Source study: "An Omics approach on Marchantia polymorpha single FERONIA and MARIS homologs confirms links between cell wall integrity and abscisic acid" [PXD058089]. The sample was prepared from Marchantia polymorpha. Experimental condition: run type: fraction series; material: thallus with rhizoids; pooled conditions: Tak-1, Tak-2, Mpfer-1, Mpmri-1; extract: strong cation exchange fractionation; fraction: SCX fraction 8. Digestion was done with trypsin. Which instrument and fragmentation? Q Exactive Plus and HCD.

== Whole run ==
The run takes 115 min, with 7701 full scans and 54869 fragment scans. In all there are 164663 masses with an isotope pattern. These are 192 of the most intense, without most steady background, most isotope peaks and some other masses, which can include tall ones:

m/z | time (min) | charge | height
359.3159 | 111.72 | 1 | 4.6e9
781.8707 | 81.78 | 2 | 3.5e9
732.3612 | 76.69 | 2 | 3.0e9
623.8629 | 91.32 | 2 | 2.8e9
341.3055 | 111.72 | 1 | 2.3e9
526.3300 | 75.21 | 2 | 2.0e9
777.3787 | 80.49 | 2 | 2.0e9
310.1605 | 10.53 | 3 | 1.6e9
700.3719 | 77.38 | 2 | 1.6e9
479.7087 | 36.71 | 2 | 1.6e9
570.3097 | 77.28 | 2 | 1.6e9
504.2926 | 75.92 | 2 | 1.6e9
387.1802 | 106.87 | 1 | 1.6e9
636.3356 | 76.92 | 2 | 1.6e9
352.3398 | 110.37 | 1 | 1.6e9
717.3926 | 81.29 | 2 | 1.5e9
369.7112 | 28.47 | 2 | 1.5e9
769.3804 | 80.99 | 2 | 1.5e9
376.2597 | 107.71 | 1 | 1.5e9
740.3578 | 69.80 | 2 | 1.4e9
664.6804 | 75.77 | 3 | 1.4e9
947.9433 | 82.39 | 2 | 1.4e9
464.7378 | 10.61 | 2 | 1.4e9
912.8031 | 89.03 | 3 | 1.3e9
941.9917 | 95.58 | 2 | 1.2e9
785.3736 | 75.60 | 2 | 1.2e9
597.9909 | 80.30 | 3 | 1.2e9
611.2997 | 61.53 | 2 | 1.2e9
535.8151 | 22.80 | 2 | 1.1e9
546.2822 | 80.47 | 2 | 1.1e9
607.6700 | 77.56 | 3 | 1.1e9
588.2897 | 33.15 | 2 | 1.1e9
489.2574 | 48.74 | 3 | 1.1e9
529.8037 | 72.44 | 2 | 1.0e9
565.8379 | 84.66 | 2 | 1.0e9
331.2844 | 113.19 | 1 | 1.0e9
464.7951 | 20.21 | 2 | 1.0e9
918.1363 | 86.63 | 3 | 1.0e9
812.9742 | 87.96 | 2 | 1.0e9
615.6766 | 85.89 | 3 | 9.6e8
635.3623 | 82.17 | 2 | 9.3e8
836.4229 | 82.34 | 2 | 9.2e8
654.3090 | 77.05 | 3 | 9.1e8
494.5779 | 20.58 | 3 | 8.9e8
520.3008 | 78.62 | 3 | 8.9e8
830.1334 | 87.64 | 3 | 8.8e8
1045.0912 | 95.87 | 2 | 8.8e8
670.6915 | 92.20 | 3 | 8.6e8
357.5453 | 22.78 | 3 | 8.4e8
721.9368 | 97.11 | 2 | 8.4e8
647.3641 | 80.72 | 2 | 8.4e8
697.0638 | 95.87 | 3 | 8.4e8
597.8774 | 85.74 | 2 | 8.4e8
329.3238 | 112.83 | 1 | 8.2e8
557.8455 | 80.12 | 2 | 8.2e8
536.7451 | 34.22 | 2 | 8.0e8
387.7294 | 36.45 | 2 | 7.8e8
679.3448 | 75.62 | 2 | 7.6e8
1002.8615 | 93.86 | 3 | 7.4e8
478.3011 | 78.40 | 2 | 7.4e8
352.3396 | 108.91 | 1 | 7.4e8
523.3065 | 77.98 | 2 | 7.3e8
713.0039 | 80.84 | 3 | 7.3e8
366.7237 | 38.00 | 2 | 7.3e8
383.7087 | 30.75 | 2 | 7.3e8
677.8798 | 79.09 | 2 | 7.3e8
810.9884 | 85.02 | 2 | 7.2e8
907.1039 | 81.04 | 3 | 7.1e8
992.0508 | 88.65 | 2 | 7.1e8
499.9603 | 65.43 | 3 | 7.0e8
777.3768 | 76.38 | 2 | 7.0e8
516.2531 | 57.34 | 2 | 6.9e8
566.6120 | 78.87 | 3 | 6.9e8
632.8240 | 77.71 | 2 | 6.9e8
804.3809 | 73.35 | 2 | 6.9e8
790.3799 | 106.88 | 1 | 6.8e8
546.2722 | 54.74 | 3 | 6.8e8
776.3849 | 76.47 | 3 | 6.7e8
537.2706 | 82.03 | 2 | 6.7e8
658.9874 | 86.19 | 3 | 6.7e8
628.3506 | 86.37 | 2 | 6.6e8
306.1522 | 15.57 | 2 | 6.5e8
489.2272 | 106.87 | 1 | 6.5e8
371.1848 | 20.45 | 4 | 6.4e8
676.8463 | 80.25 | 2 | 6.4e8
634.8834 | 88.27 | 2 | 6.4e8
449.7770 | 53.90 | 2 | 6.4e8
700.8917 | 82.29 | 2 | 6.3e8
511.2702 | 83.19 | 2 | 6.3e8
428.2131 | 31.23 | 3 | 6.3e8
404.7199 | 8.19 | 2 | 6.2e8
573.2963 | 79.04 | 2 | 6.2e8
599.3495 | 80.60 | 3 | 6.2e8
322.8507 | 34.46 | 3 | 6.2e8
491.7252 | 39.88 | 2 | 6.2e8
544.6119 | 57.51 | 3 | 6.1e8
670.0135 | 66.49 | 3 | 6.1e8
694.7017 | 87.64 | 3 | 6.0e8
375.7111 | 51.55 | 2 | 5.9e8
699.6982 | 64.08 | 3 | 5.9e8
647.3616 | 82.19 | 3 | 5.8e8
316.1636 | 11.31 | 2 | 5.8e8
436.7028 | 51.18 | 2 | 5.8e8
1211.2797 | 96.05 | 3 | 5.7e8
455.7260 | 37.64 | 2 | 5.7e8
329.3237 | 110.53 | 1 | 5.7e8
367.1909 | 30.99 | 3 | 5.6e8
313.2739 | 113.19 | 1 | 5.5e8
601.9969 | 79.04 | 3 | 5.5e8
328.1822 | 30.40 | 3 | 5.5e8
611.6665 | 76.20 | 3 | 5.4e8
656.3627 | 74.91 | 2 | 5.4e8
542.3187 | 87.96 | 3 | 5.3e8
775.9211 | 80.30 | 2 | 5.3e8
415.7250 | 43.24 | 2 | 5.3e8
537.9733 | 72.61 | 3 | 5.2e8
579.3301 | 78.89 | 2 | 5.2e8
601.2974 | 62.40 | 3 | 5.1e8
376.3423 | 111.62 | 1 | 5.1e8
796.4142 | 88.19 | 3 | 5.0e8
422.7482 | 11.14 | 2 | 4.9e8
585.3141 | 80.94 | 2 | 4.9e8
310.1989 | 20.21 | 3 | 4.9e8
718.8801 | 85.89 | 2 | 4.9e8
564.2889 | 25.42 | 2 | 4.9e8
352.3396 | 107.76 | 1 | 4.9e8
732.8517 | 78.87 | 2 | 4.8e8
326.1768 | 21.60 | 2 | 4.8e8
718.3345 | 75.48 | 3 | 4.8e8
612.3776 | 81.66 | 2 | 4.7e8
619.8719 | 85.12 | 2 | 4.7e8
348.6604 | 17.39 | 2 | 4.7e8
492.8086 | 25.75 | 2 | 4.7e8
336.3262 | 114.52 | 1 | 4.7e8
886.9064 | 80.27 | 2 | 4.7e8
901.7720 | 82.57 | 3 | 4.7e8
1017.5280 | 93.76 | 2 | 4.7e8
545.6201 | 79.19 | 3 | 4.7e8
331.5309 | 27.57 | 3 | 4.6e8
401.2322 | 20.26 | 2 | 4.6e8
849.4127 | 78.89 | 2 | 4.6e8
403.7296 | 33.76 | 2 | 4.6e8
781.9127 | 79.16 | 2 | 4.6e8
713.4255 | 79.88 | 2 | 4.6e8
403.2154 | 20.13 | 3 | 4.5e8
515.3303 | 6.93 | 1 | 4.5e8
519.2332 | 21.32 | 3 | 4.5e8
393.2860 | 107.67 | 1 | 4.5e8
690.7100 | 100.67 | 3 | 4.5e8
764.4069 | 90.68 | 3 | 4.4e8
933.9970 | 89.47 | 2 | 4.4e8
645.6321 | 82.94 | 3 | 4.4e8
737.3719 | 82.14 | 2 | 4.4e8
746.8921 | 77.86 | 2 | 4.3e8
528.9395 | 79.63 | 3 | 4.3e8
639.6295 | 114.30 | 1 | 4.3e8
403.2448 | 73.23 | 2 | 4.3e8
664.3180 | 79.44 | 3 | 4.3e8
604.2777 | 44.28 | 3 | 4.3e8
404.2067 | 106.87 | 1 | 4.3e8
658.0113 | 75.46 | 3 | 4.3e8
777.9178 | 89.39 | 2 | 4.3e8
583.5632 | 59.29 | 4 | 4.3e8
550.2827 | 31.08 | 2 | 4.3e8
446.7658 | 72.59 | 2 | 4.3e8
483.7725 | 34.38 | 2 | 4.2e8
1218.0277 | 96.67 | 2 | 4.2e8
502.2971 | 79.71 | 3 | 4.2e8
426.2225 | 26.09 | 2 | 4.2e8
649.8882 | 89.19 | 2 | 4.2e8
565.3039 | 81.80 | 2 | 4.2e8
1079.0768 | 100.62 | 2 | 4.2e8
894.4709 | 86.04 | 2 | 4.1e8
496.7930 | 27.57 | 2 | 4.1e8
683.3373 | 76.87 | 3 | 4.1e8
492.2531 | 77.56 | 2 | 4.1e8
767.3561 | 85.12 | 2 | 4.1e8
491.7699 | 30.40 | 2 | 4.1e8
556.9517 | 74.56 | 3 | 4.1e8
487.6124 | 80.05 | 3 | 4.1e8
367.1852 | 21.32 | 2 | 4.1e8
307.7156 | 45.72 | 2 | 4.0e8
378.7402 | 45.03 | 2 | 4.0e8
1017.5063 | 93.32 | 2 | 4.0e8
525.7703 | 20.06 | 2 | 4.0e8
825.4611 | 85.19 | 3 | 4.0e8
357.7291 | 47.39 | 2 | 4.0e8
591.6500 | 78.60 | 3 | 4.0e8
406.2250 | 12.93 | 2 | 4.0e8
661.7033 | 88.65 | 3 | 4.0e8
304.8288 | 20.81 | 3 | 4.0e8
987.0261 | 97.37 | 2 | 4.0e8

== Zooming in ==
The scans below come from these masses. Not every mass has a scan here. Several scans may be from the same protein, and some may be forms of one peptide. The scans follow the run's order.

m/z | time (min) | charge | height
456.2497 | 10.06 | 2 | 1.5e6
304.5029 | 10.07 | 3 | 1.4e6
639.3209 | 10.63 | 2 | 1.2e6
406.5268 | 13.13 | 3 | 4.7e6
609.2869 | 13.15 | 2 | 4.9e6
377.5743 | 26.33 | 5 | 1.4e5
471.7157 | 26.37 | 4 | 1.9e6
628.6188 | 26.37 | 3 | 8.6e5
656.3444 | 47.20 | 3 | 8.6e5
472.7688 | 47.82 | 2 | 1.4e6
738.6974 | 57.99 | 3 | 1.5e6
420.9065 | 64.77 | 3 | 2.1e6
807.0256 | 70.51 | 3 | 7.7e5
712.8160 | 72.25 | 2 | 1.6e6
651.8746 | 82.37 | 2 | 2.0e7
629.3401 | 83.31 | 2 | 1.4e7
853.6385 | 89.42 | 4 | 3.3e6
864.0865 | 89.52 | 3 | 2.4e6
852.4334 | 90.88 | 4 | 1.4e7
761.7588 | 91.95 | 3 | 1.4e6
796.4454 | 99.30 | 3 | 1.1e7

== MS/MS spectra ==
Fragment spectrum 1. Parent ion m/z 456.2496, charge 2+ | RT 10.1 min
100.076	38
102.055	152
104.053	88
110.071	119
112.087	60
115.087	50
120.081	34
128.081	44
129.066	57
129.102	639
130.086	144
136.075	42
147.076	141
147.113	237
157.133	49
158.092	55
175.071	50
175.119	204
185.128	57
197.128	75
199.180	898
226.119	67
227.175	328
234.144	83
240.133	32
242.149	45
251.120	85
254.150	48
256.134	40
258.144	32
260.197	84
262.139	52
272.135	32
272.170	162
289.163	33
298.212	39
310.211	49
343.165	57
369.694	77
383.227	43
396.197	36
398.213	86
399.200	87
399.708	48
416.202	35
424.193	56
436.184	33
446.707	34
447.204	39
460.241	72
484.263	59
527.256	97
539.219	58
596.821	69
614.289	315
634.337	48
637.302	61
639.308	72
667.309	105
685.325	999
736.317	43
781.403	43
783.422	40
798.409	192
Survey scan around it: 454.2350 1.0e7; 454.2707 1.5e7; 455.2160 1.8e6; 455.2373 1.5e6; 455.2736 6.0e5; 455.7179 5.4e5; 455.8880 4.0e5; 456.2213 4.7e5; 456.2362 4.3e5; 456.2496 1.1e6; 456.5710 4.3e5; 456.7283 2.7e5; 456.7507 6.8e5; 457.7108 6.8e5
Possible identities: {"LLASAGHDK": "confident"}
Annotation:
m/z 147.11: y1 +K
m/z 262.14: y2 +D
m/z 399.20: y3 +H
m/z 527.26: y5 +AG
m/z 614.29: y6 +S
m/z 685.33: y7 +A
m/z 343.17: y7++
m/z 798.41: y8 +L
m/z 399.71: y8++
m/z 227.18: b2 +LL
m/z 298.21: b3 +A
m/z 129.10: y1-H2O
m/z 130.09: y1-NH3
m/z 667.31: y7-H2O
m/z 199.18: a2
m/z 129.07: int. AG
m/z 157.13: int. LA-CO
m/z 185.13: int. LA
m/z 110.07: immonium H

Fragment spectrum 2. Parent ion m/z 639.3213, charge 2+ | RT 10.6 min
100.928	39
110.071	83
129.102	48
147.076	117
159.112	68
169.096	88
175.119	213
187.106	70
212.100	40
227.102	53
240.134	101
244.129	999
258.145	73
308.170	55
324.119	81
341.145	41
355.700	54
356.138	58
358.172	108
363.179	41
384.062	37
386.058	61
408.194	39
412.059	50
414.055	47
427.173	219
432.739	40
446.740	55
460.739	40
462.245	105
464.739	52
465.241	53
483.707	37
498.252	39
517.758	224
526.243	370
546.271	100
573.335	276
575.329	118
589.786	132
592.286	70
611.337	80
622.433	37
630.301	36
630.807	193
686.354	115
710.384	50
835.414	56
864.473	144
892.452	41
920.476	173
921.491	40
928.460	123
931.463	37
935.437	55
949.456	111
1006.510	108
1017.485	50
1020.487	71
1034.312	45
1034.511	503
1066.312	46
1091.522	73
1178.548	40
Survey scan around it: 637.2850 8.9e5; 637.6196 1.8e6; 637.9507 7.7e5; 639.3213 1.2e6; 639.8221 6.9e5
Possible identities: {"VSAANSRPHNPQ": "confident"}
Annotation:
m/z 147.08: y1 +Q
m/z 244.13: y2 +P
m/z 358.17: y3 +N
m/z 592.29: y5 +PH
m/z 835.41: y7 +SR
m/z 949.46: y8 +N
m/z 1020.49: y9 +A
m/z 1091.52: y10 +A
m/z 546.27: y10++
m/z 1178.55: y11 +S
m/z 589.79: y11++
m/z 187.11: b2 +VS
m/z 258.15: b3 +A
m/z 686.35: b7
m/z 920.48: b9 +PH
m/z 460.74: b9++
m/z 1034.51: b10 +N
m/z 517.76: b10++
m/z 227.10: y2-NH3
m/z 341.15: y3-NH3
m/z 931.46: y8-H2O
m/z 169.10: b2-H2O
m/z 240.13: b3-H2O
m/z 1017.49: b10-NH3
m/z 159.11: a2
m/z 1006.51: a10
m/z 630.81: precursor-NH3++
m/z 110.07: immonium H

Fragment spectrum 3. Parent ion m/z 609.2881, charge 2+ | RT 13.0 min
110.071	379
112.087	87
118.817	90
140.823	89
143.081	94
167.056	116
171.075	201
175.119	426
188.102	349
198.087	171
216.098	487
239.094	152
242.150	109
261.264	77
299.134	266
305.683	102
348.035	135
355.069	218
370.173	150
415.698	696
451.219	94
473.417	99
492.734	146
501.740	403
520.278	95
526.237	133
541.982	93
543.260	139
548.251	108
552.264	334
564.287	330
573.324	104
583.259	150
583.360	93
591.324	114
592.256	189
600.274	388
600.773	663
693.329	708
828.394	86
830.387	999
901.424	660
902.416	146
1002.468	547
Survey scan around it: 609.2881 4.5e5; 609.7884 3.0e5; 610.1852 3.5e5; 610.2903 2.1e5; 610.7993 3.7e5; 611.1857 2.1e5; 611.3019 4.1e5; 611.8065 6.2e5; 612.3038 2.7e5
Possible identities: {"NTTAHENFQR": "confident"}
Annotation:
m/z 175.12: y1 +R
m/z 564.29: y4 +NFQ
m/z 693.33: y5 +E
m/z 830.39: y6 +H
m/z 415.70: y6++
m/z 901.42: y7 +A
m/z 451.22: y7++
m/z 1002.47: y8 +T
m/z 501.74: y8++
m/z 552.26: y9++ +T
m/z 216.10: b2 +NT
m/z 492.73: y8-H2O++
m/z 543.26: y9-H2O++
m/z 198.09: b2-H2O
m/z 299.13: b3-H2O
m/z 370.17: b4-H2O
m/z 188.10: a2
m/z 600.27: precursor-H2O++
m/z 600.77: precursor-NH3++
m/z 110.07: immonium H
m/z 112.09: immonium R-NH3

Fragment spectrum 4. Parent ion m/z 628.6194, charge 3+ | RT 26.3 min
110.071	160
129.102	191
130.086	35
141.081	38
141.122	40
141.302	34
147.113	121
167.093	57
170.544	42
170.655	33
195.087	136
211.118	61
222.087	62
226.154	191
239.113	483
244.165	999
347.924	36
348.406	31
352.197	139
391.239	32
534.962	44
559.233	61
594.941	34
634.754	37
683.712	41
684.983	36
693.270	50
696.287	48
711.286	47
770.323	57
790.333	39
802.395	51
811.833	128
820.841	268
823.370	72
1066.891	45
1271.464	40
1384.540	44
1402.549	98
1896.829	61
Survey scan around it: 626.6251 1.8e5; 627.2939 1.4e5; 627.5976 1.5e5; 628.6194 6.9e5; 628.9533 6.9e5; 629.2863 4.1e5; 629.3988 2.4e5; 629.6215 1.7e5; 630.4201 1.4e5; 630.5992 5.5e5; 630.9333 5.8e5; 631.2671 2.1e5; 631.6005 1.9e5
Possible identities: {"THIDDEYAHADEKDPK": "fairly confident"}
Annotation:
m/z 147.11: y1 +K
m/z 244.17: y2 +P
m/z 802.40: y7
m/z 823.37: y14++
m/z 239.11: b2 +TH
m/z 352.20: b3 +I
m/z 711.29: b6 +DDE
m/z 634.75: b11++
m/z 820.84: b14++ +EKD
m/z 129.10: y1-H2O
m/z 130.09: y1-NH3
m/z 226.15: y2-H2O
m/z 811.83: b14-H2O++
m/z 211.12: a2
m/z 110.07: immonium H

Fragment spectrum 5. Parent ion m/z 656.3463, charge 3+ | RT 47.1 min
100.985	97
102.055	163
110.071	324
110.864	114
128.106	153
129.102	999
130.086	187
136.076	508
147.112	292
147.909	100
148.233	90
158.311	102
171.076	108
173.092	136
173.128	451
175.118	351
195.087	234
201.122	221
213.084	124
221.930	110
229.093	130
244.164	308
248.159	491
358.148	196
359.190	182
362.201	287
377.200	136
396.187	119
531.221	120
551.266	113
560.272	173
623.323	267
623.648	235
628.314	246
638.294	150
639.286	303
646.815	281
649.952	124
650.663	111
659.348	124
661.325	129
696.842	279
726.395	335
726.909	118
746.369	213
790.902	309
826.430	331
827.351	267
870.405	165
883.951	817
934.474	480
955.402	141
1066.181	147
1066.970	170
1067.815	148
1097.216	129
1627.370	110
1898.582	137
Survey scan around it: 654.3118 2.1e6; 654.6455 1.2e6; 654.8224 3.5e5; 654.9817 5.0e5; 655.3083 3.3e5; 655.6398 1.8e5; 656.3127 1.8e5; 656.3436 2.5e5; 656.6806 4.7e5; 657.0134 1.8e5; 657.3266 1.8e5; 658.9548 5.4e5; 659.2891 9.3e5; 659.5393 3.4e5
Possible identities: {"VTDAEGHLNRGELVVETK": "confident"}
Annotation:
m/z 147.11: y1 +K
m/z 248.16: y2 +T
m/z 377.20: y3 +E
m/z 726.40: y13++
m/z 826.43: y15++ +AE
m/z 883.95: y16++ +D
m/z 934.47: y17++ +T
m/z 201.12: b2 +VT
m/z 696.84: b13++
m/z 746.37: b14++ +V
m/z 129.10: y1-H2O
m/z 130.09: y1-NH3
m/z 359.19: y3-H2O
m/z 173.13: a2
m/z 650.66: precursor-NH3+++
m/z 102.06: immonium E
m/z 110.07: immonium H

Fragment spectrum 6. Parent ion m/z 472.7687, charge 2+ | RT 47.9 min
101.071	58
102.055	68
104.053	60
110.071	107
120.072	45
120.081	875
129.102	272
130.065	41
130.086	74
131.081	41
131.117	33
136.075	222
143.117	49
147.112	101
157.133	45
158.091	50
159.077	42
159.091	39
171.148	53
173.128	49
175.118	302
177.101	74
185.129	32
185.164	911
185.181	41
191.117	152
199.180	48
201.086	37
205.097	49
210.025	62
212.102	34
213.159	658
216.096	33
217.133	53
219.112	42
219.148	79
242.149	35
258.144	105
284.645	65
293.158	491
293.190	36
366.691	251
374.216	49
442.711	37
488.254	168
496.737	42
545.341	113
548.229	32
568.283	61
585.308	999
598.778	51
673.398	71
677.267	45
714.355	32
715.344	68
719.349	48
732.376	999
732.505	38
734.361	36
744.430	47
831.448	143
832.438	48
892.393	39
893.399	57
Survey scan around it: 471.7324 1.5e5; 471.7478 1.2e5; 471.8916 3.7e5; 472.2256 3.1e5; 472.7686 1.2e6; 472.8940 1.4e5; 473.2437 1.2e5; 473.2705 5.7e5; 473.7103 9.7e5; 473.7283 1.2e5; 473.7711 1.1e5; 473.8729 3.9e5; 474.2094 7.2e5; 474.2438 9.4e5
Possible identities: {"IVFPNAQR": "confident"}
Annotation:
m/z 175.12: y1 +R
m/z 374.22: y3 +AQ
m/z 488.25: y4 +N
m/z 585.31: y5 +P
m/z 293.16: y5++
m/z 732.38: y6 +F
m/z 366.69: y6++
m/z 831.45: y7 +V
m/z 213.16: b2 +IV
m/z 158.09: y1-NH3
m/z 568.28: y5-NH3
m/z 284.65: y5-NH3++
m/z 715.34: y6-NH3
m/z 185.16: a2
m/z 212.10: int. PN
m/z 101.07: immonium Q
m/z 120.08: immonium F

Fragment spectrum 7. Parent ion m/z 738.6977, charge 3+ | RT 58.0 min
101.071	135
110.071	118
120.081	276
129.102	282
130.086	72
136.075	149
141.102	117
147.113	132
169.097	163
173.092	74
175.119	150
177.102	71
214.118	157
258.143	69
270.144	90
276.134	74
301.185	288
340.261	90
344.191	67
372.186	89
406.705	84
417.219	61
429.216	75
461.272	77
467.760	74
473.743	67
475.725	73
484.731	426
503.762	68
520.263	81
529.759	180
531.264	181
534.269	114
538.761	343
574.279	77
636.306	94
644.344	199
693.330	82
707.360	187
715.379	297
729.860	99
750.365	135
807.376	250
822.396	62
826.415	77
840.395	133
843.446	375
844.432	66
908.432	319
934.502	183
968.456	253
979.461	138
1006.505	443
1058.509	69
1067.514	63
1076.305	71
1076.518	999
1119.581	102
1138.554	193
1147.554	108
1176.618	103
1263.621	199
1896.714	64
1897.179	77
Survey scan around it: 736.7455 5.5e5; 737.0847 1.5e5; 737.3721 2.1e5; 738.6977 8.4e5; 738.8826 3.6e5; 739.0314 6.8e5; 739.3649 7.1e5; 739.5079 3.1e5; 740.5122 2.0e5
Possible identities: {"SPHQSVGFQVAPATGSSDLSGGK": "confident"}
Annotation:
m/z 147.11: y1 +K
m/z 461.27: y5
m/z 750.37: y8 +SSD
m/z 807.38: y9 +G
m/z 908.43: y10 +T
m/z 979.46: y11 +A
m/z 1076.52: y12 +P
m/z 538.76: y12++
m/z 1147.55: y13 +A
m/z 574.28: y13++
m/z 636.31: b6
m/z 693.33: b7 +G
m/z 840.40: b8 +F
m/z 968.46: b9 +Q
m/z 484.73: b9++
m/z 1067.51: b10 +V
m/z 534.27: b10++
m/z 1138.55: b11 +A
m/z 129.10: y1-H2O
m/z 130.09: y1-NH3
m/z 1058.51: y12-H2O
m/z 529.76: y12-H2O++
m/z 1006.51: y21-H2O++
m/z 822.40: b8-H2O
m/z 475.73: b9-H2O++
m/z 141.10: int. AP-CO
m/z 169.10: int. AP
m/z 173.09: int. AT
m/z 258.14: int. LSG
m/z 270.14: int. PAT
m/z 276.13: int. FQ
m/z 372.19: int. QSVG
m/z 101.07: immonium Q
m/z 110.07: immonium H
m/z 120.08: immonium F

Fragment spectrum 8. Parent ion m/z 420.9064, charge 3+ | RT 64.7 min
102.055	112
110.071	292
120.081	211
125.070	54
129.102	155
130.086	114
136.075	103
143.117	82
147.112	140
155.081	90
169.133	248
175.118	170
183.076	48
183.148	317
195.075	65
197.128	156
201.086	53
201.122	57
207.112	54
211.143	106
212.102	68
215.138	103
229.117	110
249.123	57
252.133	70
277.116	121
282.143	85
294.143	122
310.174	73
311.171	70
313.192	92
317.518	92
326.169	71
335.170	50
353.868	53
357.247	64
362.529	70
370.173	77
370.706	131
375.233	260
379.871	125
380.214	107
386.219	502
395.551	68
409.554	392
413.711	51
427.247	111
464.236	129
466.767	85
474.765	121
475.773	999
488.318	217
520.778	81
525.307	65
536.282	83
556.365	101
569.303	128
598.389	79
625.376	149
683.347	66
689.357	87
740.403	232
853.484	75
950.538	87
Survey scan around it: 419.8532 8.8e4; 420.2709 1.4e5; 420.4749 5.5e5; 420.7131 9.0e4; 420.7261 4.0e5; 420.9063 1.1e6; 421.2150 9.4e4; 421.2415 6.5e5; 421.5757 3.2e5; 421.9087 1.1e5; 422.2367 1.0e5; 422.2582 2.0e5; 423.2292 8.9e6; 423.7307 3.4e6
Possible identities: {"NPVPLDHLSIR": "confident"}
Annotation:
m/z 175.12: y1 +R
m/z 375.23: y3 +SI
m/z 488.32: y4 +L
m/z 625.38: y5 +H
m/z 313.19: y5++
m/z 740.40: y6 +D
m/z 370.71: y6++
m/z 853.48: y7 +L
m/z 427.25: y7++
m/z 950.54: y8 +P
m/z 475.77: y8++
m/z 317.52: y8+++
m/z 525.31: y9++ +V
m/z 212.10: b2 +NP
m/z 311.17: b3 +V
m/z 466.77: y8-H2O++
m/z 195.08: b2-NH3
m/z 294.14: b3-NH3
m/z 326.17: int. PLD
m/z 110.07: immonium H

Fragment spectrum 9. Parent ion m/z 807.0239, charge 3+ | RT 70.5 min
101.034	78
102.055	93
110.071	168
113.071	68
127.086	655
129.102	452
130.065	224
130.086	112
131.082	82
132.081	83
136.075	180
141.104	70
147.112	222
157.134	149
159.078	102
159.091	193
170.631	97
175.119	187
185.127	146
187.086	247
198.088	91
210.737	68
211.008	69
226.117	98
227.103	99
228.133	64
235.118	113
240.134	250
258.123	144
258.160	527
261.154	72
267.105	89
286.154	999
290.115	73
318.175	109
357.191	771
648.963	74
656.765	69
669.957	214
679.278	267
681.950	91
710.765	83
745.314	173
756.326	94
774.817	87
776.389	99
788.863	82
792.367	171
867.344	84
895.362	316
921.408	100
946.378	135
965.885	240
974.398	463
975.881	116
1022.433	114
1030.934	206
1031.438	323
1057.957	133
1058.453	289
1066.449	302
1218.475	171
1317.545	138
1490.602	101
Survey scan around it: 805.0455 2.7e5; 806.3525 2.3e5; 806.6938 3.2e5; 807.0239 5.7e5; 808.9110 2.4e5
Possible identities: {"VWALGTGNEGDC[Carbamidomethyl]VHELSC[Carbamidomethyl]NGNK at M+2": "confident"}
Annotation:
m/z 147.11: y1 +K
m/z 261.15: y2 +N
m/z 131.08: y2++
m/z 318.18: y3 +G
m/z 679.28: y6 +SC[Carbamidomethyl]N
m/z 792.37: y7 +L
m/z 921.41: y8 +E
m/z 1058.45: y9 +H
m/z 1317.55: y11 +C[Carbamidomethyl]V
m/z 745.31: y13++ +GD
m/z 895.36: y16++ +GNE
m/z 974.40: y18++ +GT
m/z 1030.93: y19++ +L
m/z 1066.45: y20++ +A
m/z 286.15: b2 +VW
m/z 357.19: b3 +A
m/z 129.10: y1-H2O
m/z 130.09: y1-NH3
m/z 965.89: y18-NH3++
m/z 1022.43: y19-NH3++
m/z 1057.96: y20-NH3++
m/z 258.16: a2
m/z 157.13: int. AL-CO
m/z 159.08: int. GT
m/z 185.13: int. AL
m/z 258.12: int. WA
m/z 102.06: immonium E
m/z 110.07: immonium H
m/z 159.09: immonium W
m/z 1031.44: y19++ isotope

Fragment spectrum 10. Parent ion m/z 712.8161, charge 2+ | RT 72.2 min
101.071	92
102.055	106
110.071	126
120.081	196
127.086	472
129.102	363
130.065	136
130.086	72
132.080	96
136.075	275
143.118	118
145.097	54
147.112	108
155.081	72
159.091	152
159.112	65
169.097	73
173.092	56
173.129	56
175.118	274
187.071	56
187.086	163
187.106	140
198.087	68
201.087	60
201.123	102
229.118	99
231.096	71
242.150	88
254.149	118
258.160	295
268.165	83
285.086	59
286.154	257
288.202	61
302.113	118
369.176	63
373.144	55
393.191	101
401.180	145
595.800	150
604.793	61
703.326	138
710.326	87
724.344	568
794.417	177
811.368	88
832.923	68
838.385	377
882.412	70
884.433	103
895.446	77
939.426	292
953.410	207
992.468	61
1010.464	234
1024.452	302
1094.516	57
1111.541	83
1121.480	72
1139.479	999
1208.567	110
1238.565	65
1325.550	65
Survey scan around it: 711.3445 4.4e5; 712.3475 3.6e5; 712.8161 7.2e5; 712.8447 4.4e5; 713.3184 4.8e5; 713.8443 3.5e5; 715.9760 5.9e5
Possible identities: {"VWDADNPSFSMR": "confident"}
Annotation:
m/z 175.12: y1 +R
m/z 393.19: y3 +SM
m/z 724.34: y6 +PSF
m/z 838.39: y7 +N
m/z 953.41: y8 +D
m/z 1024.45: y9 +A
m/z 1139.48: y10 +D
m/z 1325.55: y11 +W
m/z 286.15: b2 +VW
m/z 401.18: b3 +D
m/z 258.16: a2
m/z 187.07: int. DA
m/z 302.11: int. WD
m/z 120.08: immonium F
m/z 159.09: immonium W

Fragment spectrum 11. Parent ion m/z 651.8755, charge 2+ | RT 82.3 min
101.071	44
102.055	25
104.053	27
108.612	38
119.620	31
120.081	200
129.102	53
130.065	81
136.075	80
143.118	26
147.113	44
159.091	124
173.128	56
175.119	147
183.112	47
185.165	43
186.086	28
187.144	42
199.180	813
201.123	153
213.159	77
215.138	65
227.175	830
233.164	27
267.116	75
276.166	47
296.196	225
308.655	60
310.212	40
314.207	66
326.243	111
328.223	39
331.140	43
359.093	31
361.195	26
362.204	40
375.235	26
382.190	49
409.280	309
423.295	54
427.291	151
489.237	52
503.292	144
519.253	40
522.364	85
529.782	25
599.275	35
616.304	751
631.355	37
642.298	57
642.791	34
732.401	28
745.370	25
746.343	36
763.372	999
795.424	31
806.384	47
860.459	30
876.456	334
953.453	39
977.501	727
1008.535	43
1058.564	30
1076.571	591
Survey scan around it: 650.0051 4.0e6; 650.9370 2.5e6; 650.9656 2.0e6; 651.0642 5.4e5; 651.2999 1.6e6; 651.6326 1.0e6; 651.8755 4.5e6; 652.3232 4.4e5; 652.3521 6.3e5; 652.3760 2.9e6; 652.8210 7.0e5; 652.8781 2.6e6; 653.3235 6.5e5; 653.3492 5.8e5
Possible identities: {"LIVTIFPSAGER": "confident"}
Annotation:
m/z 175.12: y1 +R
m/z 519.25: y5
m/z 616.30: y6 +P
m/z 308.66: y6++
m/z 763.37: y7 +F
m/z 382.19: y7++
m/z 876.46: y8 +I
m/z 977.50: y9 +T
m/z 1076.57: y10 +V
m/z 227.18: b2 +LI
m/z 326.24: b3 +V
m/z 427.29: b4 +T
m/z 599.28: y6-NH3
m/z 746.34: y7-NH3
m/z 1058.56: y10-H2O
m/z 529.78: y10-H2O++
m/z 409.28: b4-H2O
m/z 522.36: b5-H2O
m/z 199.18: a2
m/z 173.13: int. VT-CO
m/z 183.11: int. VT-H2O
m/z 185.17: int. IV-CO
m/z 187.14: int. TI-CO
m/z 201.12: int. VT
m/z 213.16: int. IV
m/z 215.14: int. TI
m/z 296.20: int. IVT-H2O
m/z 314.21: int. IVT
m/z 362.20: int. TIF
m/z 102.06: immonium E
m/z 120.08: immonium F

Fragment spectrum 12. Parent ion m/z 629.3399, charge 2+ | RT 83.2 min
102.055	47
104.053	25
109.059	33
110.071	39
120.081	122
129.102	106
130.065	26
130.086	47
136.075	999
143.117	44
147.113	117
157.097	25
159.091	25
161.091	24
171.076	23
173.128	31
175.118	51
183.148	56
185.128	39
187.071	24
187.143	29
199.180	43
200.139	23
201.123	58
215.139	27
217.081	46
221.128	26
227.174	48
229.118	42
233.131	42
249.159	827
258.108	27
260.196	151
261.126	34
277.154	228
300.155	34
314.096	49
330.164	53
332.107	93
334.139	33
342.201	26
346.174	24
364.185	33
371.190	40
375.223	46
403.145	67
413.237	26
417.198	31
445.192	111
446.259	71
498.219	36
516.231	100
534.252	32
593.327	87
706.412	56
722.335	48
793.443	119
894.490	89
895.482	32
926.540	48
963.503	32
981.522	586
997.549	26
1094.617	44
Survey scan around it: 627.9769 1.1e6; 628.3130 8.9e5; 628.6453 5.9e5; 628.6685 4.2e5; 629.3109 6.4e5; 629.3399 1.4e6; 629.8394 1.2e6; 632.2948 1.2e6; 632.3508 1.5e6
Possible identities: {"YLSTSLFADIK": "confident"}
Annotation:
m/z 147.11: y1 +K
m/z 260.20: y2 +I
m/z 375.22: y3 +D
m/z 446.26: y4 +A
m/z 593.33: y5 +F
m/z 706.41: y6 +L
m/z 793.44: y7 +S
m/z 894.49: y8 +T
m/z 981.52: y9 +S
m/z 277.15: b2 +YL
m/z 364.19: b3 +S
m/z 129.10: y1-H2O
m/z 130.09: y1-NH3
m/z 963.50: y9-H2O
m/z 346.17: b3-H2O
m/z 534.25: b5-H2O
m/z 249.16: a2
m/z 173.13: int. LS-CO
m/z 187.07: int. AD
m/z 201.12: int. LS
m/z 229.12: int. DI
m/z 300.16: int. ADI
m/z 334.14: int. FAD
m/z 120.08: immonium F
m/z 136.08: immonium Y

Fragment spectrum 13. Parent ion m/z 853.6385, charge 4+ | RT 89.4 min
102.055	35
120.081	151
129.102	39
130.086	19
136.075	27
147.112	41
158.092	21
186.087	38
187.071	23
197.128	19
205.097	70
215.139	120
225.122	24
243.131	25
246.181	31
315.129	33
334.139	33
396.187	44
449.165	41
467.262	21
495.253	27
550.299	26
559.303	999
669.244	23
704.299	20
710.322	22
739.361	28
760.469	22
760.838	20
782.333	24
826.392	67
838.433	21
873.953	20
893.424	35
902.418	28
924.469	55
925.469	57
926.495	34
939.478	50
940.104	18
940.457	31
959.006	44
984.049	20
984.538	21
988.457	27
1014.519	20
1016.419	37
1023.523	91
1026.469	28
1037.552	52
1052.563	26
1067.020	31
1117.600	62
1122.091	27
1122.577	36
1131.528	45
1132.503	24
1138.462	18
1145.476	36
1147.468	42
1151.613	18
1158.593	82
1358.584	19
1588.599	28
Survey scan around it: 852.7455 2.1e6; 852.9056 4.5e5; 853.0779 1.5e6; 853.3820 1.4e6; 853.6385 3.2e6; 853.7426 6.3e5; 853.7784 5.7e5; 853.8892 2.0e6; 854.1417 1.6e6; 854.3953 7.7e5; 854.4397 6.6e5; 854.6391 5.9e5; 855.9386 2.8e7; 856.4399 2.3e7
Possible identities: {"FGEDGSLDDNVESFLSHEEADPREPLFGSSK at M+1": "fairly confident"}
Annotation:
m/z 147.11: y1 +K
m/z 1117.60: y10
m/z 559.30: y10++
m/z 893.42: y16++
m/z 1067.02: y19++ +SFL
m/z 1131.53: y20++ +E
m/z 902.42: y24+++
m/z 940.10: y25+++ +L
m/z 1026.47: y28+++ +DGS
m/z 205.10: b2 +FG
m/z 334.14: b3 +E
m/z 449.17: b4 +D
m/z 1147.47: b21++
m/z 129.10: y1-H2O
m/z 130.09: y1-NH3
m/z 550.30: y10-H2O++
m/z 1138.46: b21-H2O++
m/z 187.07: int. GE
m/z 102.06: immonium E
m/z 120.08: immonium F

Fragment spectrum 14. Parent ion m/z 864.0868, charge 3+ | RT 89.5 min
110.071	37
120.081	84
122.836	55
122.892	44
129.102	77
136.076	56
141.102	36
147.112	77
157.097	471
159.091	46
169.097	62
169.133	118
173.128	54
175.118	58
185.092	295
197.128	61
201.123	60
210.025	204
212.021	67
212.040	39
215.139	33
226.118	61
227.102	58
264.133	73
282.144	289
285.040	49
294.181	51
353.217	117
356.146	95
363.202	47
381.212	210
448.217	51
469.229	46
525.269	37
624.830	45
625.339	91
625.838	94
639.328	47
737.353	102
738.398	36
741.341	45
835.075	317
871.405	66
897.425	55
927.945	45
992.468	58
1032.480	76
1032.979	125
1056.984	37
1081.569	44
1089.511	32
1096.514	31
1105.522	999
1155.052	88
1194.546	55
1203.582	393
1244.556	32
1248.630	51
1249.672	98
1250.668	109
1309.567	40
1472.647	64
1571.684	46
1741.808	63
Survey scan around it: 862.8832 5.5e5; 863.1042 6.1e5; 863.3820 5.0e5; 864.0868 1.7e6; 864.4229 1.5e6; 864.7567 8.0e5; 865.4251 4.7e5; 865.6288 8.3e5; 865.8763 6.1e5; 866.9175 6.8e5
Possible identities: {"SPPVPEEIGLVYDFGRQEEWDK": "confident"}
Annotation:
m/z 147.11: y1 +K
m/z 448.22: y3 +WD
m/z 1194.55: y9
m/z 1309.57: y10 +D
m/z 1472.65: y11 +Y
m/z 1571.68: y12 +V
m/z 1741.81: y14 +GL
m/z 871.41: y14++
m/z 927.95: y15++ +I
m/z 992.47: y16++ +E
m/z 1056.98: y17++ +E
m/z 1105.52: y18++ +P
m/z 1155.05: y19++ +V
m/z 1203.58: y20++ +P
m/z 835.08: y21+++ +P
m/z 185.09: b2 +SP
m/z 282.14: b3 +P
m/z 381.21: b4 +V
m/z 129.10: y1-H2O
m/z 1096.51: y18-H2O++
m/z 264.13: b3-H2O
m/z 363.20: b4-H2O
m/z 157.10: a2
m/z 353.22: a4
m/z 169.13: int. PV-CO
m/z 197.13: int. PV
m/z 227.10: int. PE
m/z 294.18: int. PPV
m/z 356.15: int. PEE
m/z 469.23: int. PEEI
m/z 639.33: int. PEEIGL
m/z 120.08: immonium F
m/z 136.08: immonium Y
m/z 159.09: immonium W

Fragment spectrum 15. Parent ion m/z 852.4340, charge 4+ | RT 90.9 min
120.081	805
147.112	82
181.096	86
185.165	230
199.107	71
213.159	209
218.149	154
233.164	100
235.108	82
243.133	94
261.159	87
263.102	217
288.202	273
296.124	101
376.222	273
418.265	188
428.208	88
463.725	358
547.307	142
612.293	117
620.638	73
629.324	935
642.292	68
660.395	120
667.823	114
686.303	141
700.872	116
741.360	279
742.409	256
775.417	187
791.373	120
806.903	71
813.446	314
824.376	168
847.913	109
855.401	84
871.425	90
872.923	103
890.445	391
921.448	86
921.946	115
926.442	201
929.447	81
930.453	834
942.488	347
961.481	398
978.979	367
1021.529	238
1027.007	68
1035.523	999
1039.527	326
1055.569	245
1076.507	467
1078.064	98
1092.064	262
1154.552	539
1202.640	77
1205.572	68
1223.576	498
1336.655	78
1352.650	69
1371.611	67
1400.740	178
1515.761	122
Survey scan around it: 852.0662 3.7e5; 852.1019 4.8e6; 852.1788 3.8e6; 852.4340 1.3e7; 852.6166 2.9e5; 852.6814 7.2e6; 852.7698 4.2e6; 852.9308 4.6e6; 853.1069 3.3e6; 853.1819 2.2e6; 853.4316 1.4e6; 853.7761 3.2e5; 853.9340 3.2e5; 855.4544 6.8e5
Possible identities: unassigned

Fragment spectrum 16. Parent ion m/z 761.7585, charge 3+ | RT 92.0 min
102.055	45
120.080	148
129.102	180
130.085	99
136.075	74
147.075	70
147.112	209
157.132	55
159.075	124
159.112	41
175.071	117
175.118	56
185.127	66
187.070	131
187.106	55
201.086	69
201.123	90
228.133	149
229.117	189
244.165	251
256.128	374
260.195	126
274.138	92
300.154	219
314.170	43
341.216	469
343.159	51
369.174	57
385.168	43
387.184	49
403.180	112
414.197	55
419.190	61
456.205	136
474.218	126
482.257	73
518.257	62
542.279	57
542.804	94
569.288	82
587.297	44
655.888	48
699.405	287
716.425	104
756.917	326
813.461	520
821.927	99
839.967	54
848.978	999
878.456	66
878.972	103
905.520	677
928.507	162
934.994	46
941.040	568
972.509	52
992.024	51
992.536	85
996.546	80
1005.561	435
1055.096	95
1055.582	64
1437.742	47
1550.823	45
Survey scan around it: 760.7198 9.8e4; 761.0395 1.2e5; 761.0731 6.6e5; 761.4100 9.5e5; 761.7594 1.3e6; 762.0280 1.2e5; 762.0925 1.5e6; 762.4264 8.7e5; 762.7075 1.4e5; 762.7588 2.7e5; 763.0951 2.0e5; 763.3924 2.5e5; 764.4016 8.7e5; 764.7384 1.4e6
Possible identities: {"SSVEALALDSILRPDASGAGLLK": "confident"}
Annotation:
m/z 147.11: y1 +K
m/z 260.20: y2 +L
m/z 716.43: y8
m/z 928.51: y10 +PD
m/z 542.80: y11++ +R
m/z 655.89: y13++ +IL
m/z 699.41: y14++ +S
m/z 756.92: y15++ +D
m/z 813.46: y16++ +L
m/z 848.98: y17++ +A
m/z 905.52: y18++ +L
m/z 941.04: y19++ +A
m/z 1005.56: y20++ +E
m/z 1055.10: y21++ +V
m/z 175.07: b2 +SS
m/z 274.14: b3 +V
m/z 403.18: b4 +E
m/z 474.22: b5 +A
m/z 587.30: b6 +L
m/z 129.10: y1-H2O
m/z 130.09: y1-NH3
m/z 839.97: y17-H2O++
m/z 996.55: y20-H2O++
m/z 256.13: b3-H2O
m/z 385.17: b4-H2O
m/z 456.21: b5-H2O
m/z 569.29: b6-H2O
m/z 147.08: a2
m/z 157.13: int. AL-CO
m/z 159.08: int. AS
m/z 159.11: int. SV-CO
m/z 185.13: int. AL
m/z 187.07: int. DA
m/z 187.11: int. SV
m/z 201.09: int. EA
m/z 201.12: int. SI
m/z 229.12: int. VE
m/z 300.15: int. VEA
m/z 314.17: int. EAL
m/z 387.18: int. SVEA
m/z 102.06: immonium E

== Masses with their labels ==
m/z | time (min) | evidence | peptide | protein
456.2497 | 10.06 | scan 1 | LLASAGHDK | Transcriptional corepressor LEUNIG (A0AAF6AQC0)
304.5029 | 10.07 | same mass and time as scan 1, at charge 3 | LLASAGHDK | Transcriptional corepressor LEUNIG (A0AAF6AQC0)
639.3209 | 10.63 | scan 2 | VSAANSRPHNPQ | pyruvate decarboxylase (A0A176W4U7)
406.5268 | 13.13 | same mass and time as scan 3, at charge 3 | NTTAHENFQR | pyruvate decarboxylase (A0A176W4U7)
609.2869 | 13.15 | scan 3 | NTTAHENFQR | pyruvate decarboxylase (A0A176W4U7)
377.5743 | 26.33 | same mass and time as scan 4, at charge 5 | THIDDEYAHADEKDPK | Brix domain-containing protein (A0A176VZY9)
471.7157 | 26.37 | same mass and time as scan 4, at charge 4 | THIDDEYAHADEKDPK | Brix domain-containing protein (A0A176VZY9)
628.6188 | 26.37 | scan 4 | THIDDEYAHADEKDPK | Brix domain-containing protein (A0A176VZY9)
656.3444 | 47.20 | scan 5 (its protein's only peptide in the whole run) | VTDAEGHLNRGELVVETK | Cyclin-dependent kinase inhibitor domain-containing protein (A0AAF6AVU9) (rests on one peptide)
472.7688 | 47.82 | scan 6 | IVFPNAQR | Brix domain-containing protein (A0A176VZY9)
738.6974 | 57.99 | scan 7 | SPHQSVGFQVAPATGSSDLSGGK | protein-serine/threonine phosphatase (A0A176WPF6)
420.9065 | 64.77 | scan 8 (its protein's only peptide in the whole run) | NPVPLDHLSIR | Small nuclear ribonucleoprotein Sm D1 (A0A176VV48) (rests on one peptide)
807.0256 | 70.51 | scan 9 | VWALGTGNEGDC[Carbamidomethyl]VHELSC[Carbamidomethyl]NGNK at M+2 | Transcriptional corepressor LEUNIG (A0AAF6AQC0)
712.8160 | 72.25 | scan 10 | VWDADNPSFSMR | Transcriptional corepressor LEUNIG (A0AAF6AQC0)
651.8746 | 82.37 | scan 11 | LIVTIFPSAGER | Cysteine synthase (A0A176WJR5)
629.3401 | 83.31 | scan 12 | YLSTSLFADIK | Cysteine synthase (A0A176WJR5)
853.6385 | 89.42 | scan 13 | FGEDGSLDDNVESFLSHEEADPREPLFGSSK at M+1 | Transcriptional corepressor LEUNIG (A0AAF6AQC0)
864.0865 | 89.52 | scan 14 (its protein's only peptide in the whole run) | SPPVPEEIGLVYDFGRQEEWDK | NADH dehydrogenase [ubiquinone] 1 beta subcomplex subunit 9 (A0A176W0I8) (rests on one peptide)
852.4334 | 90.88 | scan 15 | not assigned | -
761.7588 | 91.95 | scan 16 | SSVEALALDSILRPDASGAGLLK | protein-serine/threonine phosphatase (A0A176WPF6)
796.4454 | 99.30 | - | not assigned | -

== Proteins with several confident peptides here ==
- Scans 1, 9, 10 and 13: 4 peptides of Transcriptional corepressor LEUNIG (Mp_1g15050, A0AAF6AQC0). These scans cover residues 313-343, 383-391, 437-448 and 561-582 of its 649 residues.
- Scans 2 and 3: 2 peptides of pyruvate decarboxylase (AXG93_488s1160, A0A176W4U7). These scans cover residues 394-403 and 609-620 of its 620 residues.
- Scans 4 and 6: 2 peptides of Brix domain-containing protein (AXG93_4324s1240, A0A176VZY9). These scans cover residues 69-84 and 106-113 of its 291 residues.
- Scans 7 and 16: 2 peptides of protein-serine/threonine phosphatase (AXG93_2886s1260, A0A176WPF6). These scans cover residues 1152-1197 of its 1584 residues.
- Scans 11 and 12: 2 peptides of Cysteine synthase (AXG93_1200s1410, A0A176WJR5). These scans cover residues 328-350 of its 371 residues.